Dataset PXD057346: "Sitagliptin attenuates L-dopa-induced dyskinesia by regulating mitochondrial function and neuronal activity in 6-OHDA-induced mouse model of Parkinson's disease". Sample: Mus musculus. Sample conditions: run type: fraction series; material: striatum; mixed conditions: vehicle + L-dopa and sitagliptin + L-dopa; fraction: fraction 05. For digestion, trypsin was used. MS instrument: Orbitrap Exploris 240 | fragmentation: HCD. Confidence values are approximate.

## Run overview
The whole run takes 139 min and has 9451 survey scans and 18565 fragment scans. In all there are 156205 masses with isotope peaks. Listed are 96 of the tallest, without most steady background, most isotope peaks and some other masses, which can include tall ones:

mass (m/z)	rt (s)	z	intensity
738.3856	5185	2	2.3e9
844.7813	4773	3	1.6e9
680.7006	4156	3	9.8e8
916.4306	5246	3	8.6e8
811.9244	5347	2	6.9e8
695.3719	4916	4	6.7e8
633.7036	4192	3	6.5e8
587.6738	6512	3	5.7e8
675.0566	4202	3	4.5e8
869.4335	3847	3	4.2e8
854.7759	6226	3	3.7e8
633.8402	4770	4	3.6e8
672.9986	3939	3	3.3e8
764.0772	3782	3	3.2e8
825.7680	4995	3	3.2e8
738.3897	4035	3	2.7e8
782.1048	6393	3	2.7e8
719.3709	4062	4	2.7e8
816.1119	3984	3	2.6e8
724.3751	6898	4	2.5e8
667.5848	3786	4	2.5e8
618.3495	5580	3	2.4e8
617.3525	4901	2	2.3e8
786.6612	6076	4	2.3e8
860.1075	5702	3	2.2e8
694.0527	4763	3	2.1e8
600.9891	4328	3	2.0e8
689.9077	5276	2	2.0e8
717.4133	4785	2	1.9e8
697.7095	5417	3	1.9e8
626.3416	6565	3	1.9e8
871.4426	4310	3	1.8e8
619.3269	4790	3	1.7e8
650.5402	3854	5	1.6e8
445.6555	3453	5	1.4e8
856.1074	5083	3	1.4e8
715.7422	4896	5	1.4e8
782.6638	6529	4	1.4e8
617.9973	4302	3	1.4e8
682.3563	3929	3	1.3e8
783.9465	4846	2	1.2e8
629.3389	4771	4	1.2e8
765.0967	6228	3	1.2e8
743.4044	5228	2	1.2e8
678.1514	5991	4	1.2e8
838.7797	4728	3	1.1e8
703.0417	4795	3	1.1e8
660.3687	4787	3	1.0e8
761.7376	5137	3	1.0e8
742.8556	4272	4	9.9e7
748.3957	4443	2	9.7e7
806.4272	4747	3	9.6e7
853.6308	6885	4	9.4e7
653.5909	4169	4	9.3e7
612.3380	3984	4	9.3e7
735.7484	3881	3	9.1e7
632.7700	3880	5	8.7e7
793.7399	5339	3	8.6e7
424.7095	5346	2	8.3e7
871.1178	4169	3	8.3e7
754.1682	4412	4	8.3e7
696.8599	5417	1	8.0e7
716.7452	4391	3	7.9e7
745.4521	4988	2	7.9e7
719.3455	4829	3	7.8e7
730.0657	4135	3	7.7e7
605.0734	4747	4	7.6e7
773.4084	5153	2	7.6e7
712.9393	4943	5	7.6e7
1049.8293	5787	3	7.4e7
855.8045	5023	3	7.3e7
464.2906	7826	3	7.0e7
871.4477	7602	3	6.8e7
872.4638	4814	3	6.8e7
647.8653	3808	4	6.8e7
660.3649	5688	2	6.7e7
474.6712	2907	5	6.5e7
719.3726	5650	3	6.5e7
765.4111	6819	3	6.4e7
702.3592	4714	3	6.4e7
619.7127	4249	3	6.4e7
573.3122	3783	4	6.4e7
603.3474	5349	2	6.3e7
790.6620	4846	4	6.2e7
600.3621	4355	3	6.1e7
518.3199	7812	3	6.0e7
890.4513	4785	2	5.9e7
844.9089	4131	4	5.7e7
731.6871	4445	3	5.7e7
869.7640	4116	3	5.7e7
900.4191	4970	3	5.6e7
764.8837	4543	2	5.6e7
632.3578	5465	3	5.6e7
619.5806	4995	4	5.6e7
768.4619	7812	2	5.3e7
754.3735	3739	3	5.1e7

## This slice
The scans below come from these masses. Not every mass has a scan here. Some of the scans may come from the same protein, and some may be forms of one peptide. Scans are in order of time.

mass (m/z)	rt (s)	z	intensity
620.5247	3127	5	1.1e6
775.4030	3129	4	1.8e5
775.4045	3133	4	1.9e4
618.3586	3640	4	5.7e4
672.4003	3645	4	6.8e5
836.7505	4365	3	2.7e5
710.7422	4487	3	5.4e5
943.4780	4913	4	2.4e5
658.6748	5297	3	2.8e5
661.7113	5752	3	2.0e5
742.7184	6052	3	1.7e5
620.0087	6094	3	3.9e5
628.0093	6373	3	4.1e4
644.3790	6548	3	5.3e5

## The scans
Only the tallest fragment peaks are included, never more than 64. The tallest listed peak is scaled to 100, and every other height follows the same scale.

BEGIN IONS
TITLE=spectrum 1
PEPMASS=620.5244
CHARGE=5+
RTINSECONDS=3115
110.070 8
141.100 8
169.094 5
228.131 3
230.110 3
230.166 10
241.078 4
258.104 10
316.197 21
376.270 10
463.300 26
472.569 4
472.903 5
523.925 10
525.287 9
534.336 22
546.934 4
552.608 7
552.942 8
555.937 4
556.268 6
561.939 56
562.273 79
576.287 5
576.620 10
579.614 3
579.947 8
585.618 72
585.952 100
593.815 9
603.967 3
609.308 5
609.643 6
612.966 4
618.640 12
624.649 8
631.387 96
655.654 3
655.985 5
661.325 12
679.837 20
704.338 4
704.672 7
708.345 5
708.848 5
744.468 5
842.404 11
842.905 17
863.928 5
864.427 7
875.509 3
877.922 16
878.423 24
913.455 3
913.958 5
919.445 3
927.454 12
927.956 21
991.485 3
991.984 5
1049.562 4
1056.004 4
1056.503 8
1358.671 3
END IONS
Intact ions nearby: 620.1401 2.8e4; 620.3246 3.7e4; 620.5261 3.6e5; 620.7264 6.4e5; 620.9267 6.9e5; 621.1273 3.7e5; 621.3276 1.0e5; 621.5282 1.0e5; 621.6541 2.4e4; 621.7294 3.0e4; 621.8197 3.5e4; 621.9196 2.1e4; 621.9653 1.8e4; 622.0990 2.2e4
Possible peptides:
1. (tmt)-GRPAPGFHHGDGPGNAVQEIMIPASK(tmt) 99%
Peak labels:
b16+++ isotope	585.952
y4+	631.387
b15+++ isotope	562.273
b16+++	585.618
b15+++	561.939
y2+	463.300
b16++ isotope	878.423
y3+	534.336
y4++	316.197
b17++ isotope	927.956
b11++	679.837
b15++ isotope	842.905
b16++	877.922
b18+++	661.325
b17+++	618.640
b17++	927.454
b15++	842.404
cleaved tag	230.166
QE internal	258.104
y1+	376.270
b14+++	523.925
b9++	593.815
b8++	525.287
PA-CO internal	141.100
b19++ isotope	1056.503
immonium H	110.070
b19+++ isotope	704.672
b12++ isotope	708.848
PA internal	169.094
b12++	708.345
b18++ isotope	991.984
y5+	744.468
b12+++ isotope	472.903
b19+++	704.338
b12+++	472.569
b19++	1056.004
b8+	1049.562
y6+	875.509
b11+	1358.671
QE-CO internal	230.110
b18++	991.485
VQ internal	228.131

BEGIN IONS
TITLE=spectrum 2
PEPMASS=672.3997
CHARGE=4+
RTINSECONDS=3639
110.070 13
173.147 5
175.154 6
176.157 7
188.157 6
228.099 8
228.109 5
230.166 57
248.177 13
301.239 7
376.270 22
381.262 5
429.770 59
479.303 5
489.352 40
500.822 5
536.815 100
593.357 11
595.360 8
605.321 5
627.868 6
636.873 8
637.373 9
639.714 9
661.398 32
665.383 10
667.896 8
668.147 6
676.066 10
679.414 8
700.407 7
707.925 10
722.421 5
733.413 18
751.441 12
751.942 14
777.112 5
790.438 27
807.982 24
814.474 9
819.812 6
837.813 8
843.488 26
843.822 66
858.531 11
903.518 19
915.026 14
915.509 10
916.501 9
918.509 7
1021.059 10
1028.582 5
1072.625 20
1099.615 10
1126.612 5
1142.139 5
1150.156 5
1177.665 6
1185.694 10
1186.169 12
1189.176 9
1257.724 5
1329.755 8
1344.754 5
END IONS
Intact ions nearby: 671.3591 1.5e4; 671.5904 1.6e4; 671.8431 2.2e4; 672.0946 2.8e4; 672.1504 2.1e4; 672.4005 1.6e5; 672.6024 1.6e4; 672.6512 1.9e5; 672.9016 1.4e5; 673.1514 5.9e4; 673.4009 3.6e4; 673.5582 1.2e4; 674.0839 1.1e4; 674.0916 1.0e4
Possible peptides:
1. (tmt)-VK(tmt)GDVDISGPK(tmt)LEGDIK(tmt) 99%
Peak labels:
b6++	536.815
b4++	429.770
cleaved tag	230.166
y2+	489.352
y4+	661.398
y5+	790.438
y11++	807.982
y1+	376.270
b6+	1072.625
y6+	903.518
b15+++	733.413
y10++ isotope	751.942
y13++	915.026
y10++	751.441
b4+	858.531
b7++	593.357
b15++	1099.615
b13+++	676.066
b9++	665.383
y9++	707.925
b8++ isotope	637.373
b9+	1329.755
y8++	679.414
prec-H2O++++	667.896
b11+++	595.360
b8++	636.873
a1+	301.239
b8-H2O++	627.868
prec-NH3++++	668.147
b5++	479.303

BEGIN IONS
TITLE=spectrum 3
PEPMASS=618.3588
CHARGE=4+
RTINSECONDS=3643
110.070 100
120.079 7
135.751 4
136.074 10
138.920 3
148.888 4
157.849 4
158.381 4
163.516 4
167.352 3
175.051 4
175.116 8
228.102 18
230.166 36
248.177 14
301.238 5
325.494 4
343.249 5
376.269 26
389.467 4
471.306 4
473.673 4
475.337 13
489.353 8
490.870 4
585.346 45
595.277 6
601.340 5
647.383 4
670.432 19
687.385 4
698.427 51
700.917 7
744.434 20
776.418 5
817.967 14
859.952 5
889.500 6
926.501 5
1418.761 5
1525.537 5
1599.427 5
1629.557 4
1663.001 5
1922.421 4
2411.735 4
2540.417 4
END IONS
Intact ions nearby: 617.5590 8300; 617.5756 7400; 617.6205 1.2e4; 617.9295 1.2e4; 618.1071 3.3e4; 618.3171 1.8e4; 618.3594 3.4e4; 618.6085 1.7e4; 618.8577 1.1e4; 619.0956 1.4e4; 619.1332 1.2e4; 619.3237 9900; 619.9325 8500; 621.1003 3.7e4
Possible peptides:
1. (tmt)-LAGNLHFSGPK(tmt)IEGDVK(tmt) picked at isotope +1 99%
Peak labels:
immonium H	110.070
b5+	698.427
b4+	585.346
cleaved tag	230.166
y1+	376.269
y10++	744.434
a5+	670.432
y11++	817.967
y2+	475.337
y9++	700.917
immonium F	120.079
y6+	889.500
b1+	343.249
y5+	776.418
y4+	647.383
b3+	471.306

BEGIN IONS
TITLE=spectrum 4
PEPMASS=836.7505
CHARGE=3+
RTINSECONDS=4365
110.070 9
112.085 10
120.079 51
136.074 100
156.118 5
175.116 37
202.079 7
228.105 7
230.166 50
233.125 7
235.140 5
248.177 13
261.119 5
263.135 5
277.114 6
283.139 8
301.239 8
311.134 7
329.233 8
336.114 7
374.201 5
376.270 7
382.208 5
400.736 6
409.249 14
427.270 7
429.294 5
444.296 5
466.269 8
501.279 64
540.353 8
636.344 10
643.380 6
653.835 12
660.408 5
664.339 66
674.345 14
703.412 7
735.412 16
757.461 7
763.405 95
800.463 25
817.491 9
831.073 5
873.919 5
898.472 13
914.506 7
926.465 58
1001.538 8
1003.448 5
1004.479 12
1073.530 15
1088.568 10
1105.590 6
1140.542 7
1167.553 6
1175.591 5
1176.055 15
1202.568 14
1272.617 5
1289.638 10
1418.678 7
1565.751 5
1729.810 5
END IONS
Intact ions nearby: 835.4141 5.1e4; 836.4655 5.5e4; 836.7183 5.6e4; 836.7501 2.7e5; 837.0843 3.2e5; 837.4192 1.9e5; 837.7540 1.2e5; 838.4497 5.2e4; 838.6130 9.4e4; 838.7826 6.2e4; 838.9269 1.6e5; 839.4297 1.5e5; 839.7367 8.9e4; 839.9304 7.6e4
Possible peptides:
1. (tmt)-VGDYVYFENSSSNPYLIRR 99%
Peak labels:
immonium Y	136.074
b5+	763.405
b4+	664.339
b3+	501.279
b6+	926.465
immonium F	120.079
cleaved tag	230.166
y1+	175.116
y6-NH3+	800.463
a5+	735.412
b7+	1073.530
b8+	1202.568
y6++	409.249
a6+	898.472
y11++	653.835
y16++	1004.479
y9-NH3+	1088.568
y11-NH3+	1289.638
immonium R-NH3	112.085
a4+	636.344
y6+	817.491
b1+	329.233
y8-NH3+	1001.538
YF-CO internal	283.139
y4-NH3+	540.353
y7++	466.269
a1+	301.239
y3-NH3+	427.270
y5-NH3+	703.412
PY-CO internal	233.125
NS internal	202.079
y12-NH3+	1418.678
GDY internal	336.114
YF internal	311.134
y7-NH3+	914.506
y6-NH3++	400.736
PYLIR internal	643.380
FE internal	277.114
y9+	1105.590
YV-CO internal	235.140
y13-NH3+	1565.751
YV internal	263.135
y10-NH3+	1175.591
PY internal	261.119
PYL internal	374.201
prec-NH3+++	831.073
y3+	444.296

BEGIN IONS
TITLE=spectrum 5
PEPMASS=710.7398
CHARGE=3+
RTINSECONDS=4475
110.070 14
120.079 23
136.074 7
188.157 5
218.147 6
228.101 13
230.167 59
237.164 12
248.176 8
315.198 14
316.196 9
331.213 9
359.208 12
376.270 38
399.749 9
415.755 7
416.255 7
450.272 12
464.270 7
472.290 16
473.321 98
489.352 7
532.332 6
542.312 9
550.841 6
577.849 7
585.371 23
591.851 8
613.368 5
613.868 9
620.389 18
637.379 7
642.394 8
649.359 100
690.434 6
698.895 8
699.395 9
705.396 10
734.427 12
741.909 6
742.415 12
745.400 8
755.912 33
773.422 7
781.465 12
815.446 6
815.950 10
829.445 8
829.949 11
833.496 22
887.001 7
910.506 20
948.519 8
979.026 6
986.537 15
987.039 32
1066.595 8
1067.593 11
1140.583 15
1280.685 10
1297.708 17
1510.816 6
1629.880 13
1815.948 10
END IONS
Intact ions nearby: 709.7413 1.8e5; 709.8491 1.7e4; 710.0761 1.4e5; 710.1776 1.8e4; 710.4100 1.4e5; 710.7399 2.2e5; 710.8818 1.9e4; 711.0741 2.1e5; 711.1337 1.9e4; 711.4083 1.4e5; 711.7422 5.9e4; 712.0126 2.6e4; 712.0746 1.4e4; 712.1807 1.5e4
Possible peptides:
1. (tmt)-ELIGREVGVDVNFPK(tmt) 99%
Peak labels:
b10++	649.359
y2+	473.321
cleaved tag	230.167
y1+	376.270
b12++	755.912
immonium F	120.079
b3+	585.371
y5+	833.496
b6-NH3+	910.506
y3+	620.389
b10+	1297.708
b2+	472.290
b5-NH3+	781.465
y2++	237.164
b1+	359.208
y4+	734.427
b13++ isotope	829.949
b10-NH3+	1280.685
b11++ isotope	699.395
b8++	542.312
b5++	399.749
a1+	331.213
b11++	698.895
b9++	591.851
y6+	948.519
b4+	642.394
b8-NH3+	1066.595
b13++	829.445
b6++	464.270
y12++	773.422
b12+	1510.816

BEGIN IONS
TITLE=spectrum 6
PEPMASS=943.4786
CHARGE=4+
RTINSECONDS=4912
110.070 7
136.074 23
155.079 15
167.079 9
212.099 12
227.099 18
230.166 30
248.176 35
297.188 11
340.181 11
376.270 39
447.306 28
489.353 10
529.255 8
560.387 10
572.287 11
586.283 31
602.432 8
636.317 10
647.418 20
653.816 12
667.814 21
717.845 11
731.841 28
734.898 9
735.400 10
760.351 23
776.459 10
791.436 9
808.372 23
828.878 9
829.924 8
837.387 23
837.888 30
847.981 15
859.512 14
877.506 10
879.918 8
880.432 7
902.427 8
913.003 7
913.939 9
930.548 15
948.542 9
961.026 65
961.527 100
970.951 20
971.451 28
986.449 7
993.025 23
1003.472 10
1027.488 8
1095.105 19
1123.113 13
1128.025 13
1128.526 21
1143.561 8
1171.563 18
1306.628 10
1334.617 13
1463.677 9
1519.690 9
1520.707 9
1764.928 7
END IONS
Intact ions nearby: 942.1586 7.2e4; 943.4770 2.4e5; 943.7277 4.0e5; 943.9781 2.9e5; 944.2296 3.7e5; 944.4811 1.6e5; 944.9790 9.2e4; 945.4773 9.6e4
Possible peptides:
1. (tmt)-EREEETPAYQGPGIPELLSPM(ox)RDAPC(cam)LLK(tmt) 90%
Peak labels:
y15-CH4SO++ isotope	961.527
y15-CH4SO++	961.026
y1+	376.270
b8++	586.283
b13++ isotope	837.888
cleaved tag	230.166
b10++	731.841
y15++	993.025
b13++	837.387
immonium Y	136.074
b11++	760.351
b9++	667.814
b8+	1171.563
y6+	930.548
y5+	859.512
b9+	1334.617
GPG internal	212.099
IPE internal	340.181
a9+	1306.628
b6+	1003.472
y2+	489.353
b13-NH3++	828.878
b11+	1519.690
y3+	602.432
a8+	1143.561
b5+	902.427
b6-NH3+	986.449

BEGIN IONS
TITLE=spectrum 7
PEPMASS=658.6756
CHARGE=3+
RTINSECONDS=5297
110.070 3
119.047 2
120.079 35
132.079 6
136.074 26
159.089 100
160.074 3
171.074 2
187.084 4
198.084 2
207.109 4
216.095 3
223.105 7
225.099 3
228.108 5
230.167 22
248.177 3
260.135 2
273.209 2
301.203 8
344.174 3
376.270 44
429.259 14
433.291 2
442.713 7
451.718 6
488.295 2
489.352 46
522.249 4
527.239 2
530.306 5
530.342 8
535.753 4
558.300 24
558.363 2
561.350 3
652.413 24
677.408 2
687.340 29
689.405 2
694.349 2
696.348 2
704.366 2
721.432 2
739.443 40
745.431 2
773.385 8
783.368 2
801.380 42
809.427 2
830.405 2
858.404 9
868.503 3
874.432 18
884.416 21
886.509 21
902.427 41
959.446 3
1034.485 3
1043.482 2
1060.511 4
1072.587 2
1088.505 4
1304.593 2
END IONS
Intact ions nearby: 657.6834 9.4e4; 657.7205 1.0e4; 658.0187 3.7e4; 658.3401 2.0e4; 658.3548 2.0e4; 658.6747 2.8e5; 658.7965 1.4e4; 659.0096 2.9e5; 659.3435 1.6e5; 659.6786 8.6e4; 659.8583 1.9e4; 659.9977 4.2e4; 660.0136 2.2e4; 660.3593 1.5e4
Possible peptides:
1. (tmt)-AQEENTWFSYLK(tmt) 99%
Peak labels:
immonium W	159.089
y2+	489.352
y1+	376.270
b5+	801.380
b6+	902.427
y4+	739.443
immonium F	120.079
b4+	687.340
immonium Y	136.074
y3+	652.413
b3+	558.300
cleaved tag	230.167
y5+	886.509
b6-H2O+	884.416
a6+	874.432
b2+	429.259
b1+	301.203
y10++	773.385
a3+	530.306
b7+	1088.505
a7+	1060.511
y5-H2O+	868.503
NT internal	216.095
b9-H2O+	1304.593
y6+	1072.587
a1+	273.209
y4-H2O+	721.432
NT-H2O internal	198.084
b5-H2O+	783.368

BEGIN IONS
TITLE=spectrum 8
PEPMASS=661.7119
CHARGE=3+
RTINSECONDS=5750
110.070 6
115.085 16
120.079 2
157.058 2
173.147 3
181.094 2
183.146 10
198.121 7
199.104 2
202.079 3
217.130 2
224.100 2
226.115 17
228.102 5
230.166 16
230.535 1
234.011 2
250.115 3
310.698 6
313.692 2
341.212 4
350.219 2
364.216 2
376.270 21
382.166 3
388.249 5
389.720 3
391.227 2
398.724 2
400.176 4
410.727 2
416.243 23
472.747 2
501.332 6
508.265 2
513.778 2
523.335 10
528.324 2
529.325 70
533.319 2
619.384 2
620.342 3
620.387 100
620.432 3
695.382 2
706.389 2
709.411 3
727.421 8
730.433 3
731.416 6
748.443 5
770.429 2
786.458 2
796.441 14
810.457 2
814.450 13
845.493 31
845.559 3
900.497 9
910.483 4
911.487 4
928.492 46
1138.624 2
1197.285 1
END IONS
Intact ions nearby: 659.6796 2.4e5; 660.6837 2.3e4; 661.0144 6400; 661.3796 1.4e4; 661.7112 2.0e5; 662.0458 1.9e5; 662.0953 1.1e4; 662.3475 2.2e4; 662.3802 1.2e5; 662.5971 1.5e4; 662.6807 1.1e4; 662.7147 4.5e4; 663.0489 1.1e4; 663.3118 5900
Possible peptides:
1. (tmt)-WIPTSNPLPQPFK(tmt) 99%
Peak labels:
y3+	620.387
b2+	529.325
b6+	928.492
y5+	845.493
b1+	416.243
y1+	376.270
PQ internal	226.115
cleaved tag	230.166
b5-H2O+	796.441
b5+	814.450
y2+	523.335
a6+	900.497
b4+	727.421
PQ-CO internal	198.121
a2+	501.332
y4-NH3+	731.416
y3++	310.698
y4+	748.443
a1+	388.249
b6-H2O+ isotope	911.487
b6-H2O+	910.483
PTSN internal	400.176
y4-H2O+	730.433
y9-NH3++	620.342
b4-H2O+	709.411
SN internal	202.079
a5+	786.458
b8+	1138.624
immonium F	120.079
PT-H2O internal	181.094
PT internal	199.104

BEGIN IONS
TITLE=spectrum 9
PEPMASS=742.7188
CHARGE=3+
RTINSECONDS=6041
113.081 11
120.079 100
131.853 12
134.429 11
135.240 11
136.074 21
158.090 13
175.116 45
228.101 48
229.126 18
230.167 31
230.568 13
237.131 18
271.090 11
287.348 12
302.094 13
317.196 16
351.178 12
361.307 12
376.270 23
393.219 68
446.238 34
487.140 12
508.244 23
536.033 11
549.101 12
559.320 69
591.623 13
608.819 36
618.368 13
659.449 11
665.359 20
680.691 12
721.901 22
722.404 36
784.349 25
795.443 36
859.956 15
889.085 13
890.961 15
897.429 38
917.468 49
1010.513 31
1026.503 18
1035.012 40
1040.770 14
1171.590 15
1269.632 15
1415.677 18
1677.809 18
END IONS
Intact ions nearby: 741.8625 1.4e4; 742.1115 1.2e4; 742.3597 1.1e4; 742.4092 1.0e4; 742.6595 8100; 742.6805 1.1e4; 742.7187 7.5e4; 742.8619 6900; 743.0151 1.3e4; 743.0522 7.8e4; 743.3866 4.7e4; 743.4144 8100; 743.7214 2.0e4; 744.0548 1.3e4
Possible peptides:
1. (tmt)-SELPRFQELIFEDFAR 99%
Peak labels:
immonium F	120.079
b3+	559.320
y3+	393.219
b13++	917.468
y1+	175.116
y7+	897.429
b10++ isotope	722.404
b8++	608.819
b2+	446.238
y8+	1010.513
cleaved tag	230.167
y6+	784.349
y4+	508.244
b10++	721.901
b9++	665.359
y2-NH3+	229.126
b1+	317.196
y14++	890.961
b12++	859.956
y1-NH3+	158.090

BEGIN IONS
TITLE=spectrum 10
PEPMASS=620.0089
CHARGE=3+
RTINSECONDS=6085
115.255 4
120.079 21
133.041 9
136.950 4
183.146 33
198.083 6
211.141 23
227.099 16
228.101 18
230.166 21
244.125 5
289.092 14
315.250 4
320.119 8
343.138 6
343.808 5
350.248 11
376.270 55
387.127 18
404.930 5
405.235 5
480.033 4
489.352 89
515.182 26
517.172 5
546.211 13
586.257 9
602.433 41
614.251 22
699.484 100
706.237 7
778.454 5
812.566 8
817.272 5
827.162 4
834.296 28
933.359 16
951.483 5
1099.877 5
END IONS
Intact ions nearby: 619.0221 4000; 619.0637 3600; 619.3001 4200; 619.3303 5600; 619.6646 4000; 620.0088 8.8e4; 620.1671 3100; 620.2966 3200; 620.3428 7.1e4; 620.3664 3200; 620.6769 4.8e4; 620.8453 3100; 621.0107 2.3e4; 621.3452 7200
Possible peptides:
1. FGDPEC(cam)QVILPLLK(tmt) 99%
Peak labels:
y4+	699.484
y2+	489.352
y1+	376.270
y3+	602.433
LP-CO internal	183.146
b7+	834.296
PEC(cam)Q internal	515.182
LP internal	211.141
PEC(cam)QV internal	614.251
immonium F	120.079
cleaved tag	230.166
PEC(cam) internal	387.127
b8+	933.359
PE internal	227.099
C(cam)Q internal	289.092
b5+	546.211
y4++	350.248
immonium C(cam)	133.041
b3+	320.119
y5+	812.566
b6+	706.237
b7-NH3+	817.272

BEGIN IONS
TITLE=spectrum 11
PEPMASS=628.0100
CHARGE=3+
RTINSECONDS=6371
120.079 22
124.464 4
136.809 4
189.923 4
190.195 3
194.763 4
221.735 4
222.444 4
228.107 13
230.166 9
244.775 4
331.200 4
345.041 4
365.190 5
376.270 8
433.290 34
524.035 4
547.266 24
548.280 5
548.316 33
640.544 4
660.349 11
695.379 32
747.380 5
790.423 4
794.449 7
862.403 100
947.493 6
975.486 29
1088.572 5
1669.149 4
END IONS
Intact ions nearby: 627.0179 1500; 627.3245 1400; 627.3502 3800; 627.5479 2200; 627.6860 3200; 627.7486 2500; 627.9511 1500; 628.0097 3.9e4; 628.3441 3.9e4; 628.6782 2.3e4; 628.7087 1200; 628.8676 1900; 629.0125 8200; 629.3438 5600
Possible peptides:
1. (tmt)-GMELSDLIVFN(deam)GK(tmt) 99%
Peak labels:
b6+	862.403
y2+	433.290
y3+	548.316
y4+	695.379
b7+	975.486
b3+	547.266
immonium F	120.079
b4+	660.349
cleaved tag	230.166
y1+	376.270
y5+	794.449
a7+	947.493
b8+	1088.572
b5+	747.380

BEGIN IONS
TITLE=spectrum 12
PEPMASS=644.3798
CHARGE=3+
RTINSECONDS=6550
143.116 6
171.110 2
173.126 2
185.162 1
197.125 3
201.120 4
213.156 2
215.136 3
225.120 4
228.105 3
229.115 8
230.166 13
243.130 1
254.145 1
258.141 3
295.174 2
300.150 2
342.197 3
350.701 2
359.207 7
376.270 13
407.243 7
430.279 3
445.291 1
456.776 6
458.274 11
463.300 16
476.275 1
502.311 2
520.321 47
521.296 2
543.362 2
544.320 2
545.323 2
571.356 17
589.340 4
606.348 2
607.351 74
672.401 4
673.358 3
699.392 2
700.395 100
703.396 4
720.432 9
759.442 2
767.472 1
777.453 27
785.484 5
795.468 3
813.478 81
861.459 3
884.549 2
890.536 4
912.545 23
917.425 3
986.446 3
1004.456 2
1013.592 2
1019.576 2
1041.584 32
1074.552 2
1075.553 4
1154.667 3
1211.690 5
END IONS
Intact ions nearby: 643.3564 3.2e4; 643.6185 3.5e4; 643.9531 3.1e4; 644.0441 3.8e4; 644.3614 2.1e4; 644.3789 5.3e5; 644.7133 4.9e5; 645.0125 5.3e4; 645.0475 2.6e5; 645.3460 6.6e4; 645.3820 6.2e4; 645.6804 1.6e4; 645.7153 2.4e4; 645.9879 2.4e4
Possible peptides:
1. (tmt)-EVLEIVELGISGSK(tmt) 99%
Peak labels:
b4+	700.395
b5+	813.478
y4+	607.351
y3+	520.321
b7+	1041.584
y6+	777.453
b6+	912.545
b3+	571.356
y2+	463.300
y1+	376.270
cleaved tag	230.166
b2+	458.274
y5+	720.432
VE internal	229.115
b1+	359.207
LG-CO internal	143.116
a5+	785.484
b9+	1211.690
LE-H2O internal	225.120
IS internal	201.120
y4-H2O+	589.340
y7+	890.536
a4+	672.401
LE-CO internal	215.136
GIS internal	258.141
VLE internal	342.197
b5-H2O+	795.468
b8+	1154.667
a2+	430.279
a7+	1013.592
a6+	884.549
VL internal	213.156
LG internal	171.110
y3-H2O+	502.311
y6-H2O+	759.442
y8+	1019.576
a3+	543.362
IS-CO internal	173.126
ELG internal	300.150
y4-H2O++	295.174
LE internal	243.130
y2-H2O+	445.291
VL-CO internal	185.162

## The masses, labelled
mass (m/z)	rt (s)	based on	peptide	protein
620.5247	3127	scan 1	(tmt)-GRPAPGFHHGDGPGNAVQEIMIPASK(tmt)	Fubp1
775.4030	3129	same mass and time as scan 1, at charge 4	(tmt)-GRPAPGFHHGDGPGNAVQEIMIPASK(tmt)	Fubp1
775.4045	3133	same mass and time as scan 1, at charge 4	(tmt)-GRPAPGFHHGDGPGNAVQEIMIPASK(tmt)	Fubp1
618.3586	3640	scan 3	(tmt)-LAGNLHFSGPK(tmt)IEGDVK(tmt) picked at isotope +1	Ahnak
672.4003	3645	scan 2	(tmt)-VK(tmt)GDVDISGPK(tmt)LEGDIK(tmt)	Ahnak
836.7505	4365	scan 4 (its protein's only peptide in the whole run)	(tmt)-VGDYVYFENSSSNPYLIRR	Mta1 (or a close relative) (rests on one peptide)
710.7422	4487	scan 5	(tmt)-ELIGREVGVDVNFPK(tmt)	Ahnak
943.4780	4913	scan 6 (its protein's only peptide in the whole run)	(tmt)-EREEETPAYQGPGIPELLSPM(ox)RDAPC(cam)LLK(tmt)	Os9 (rests on one peptide)
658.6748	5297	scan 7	(tmt)-AQEENTWFSYLK(tmt)	Cant1
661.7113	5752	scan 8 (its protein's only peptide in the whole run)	(tmt)-WIPTSNPLPQPFK(tmt)	Panx2 (rests on one peptide)
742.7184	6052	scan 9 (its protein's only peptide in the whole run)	(tmt)-SELPRFQELIFEDFAR	Niban2 (rests on one peptide)
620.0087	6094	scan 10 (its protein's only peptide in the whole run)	FGDPEC(cam)QVILPLLK(tmt)	Gart (rests on one peptide)
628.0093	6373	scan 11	(tmt)-GMELSDLIVFN(deam)GK(tmt)	Cant1
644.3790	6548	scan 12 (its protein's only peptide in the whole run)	(tmt)-EVLEIVELGISGSK(tmt)	Ralgapb (rests on one peptide)

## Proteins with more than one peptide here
- Scans 2, 3 and 5: 3 peptides of AHNAK nucleoprotein (Ahnak, E9Q616). These scans cover residues 3035-3051, 5386-5402 and 5445-5459 of its 5656 residues.
- Scans 7 and 11: 2 peptides of Soluble calcium-activated nucleotidase 1 (Cant1, Q8VCF1). These scans cover residues 121-132 and 166-178 of its 403 residues.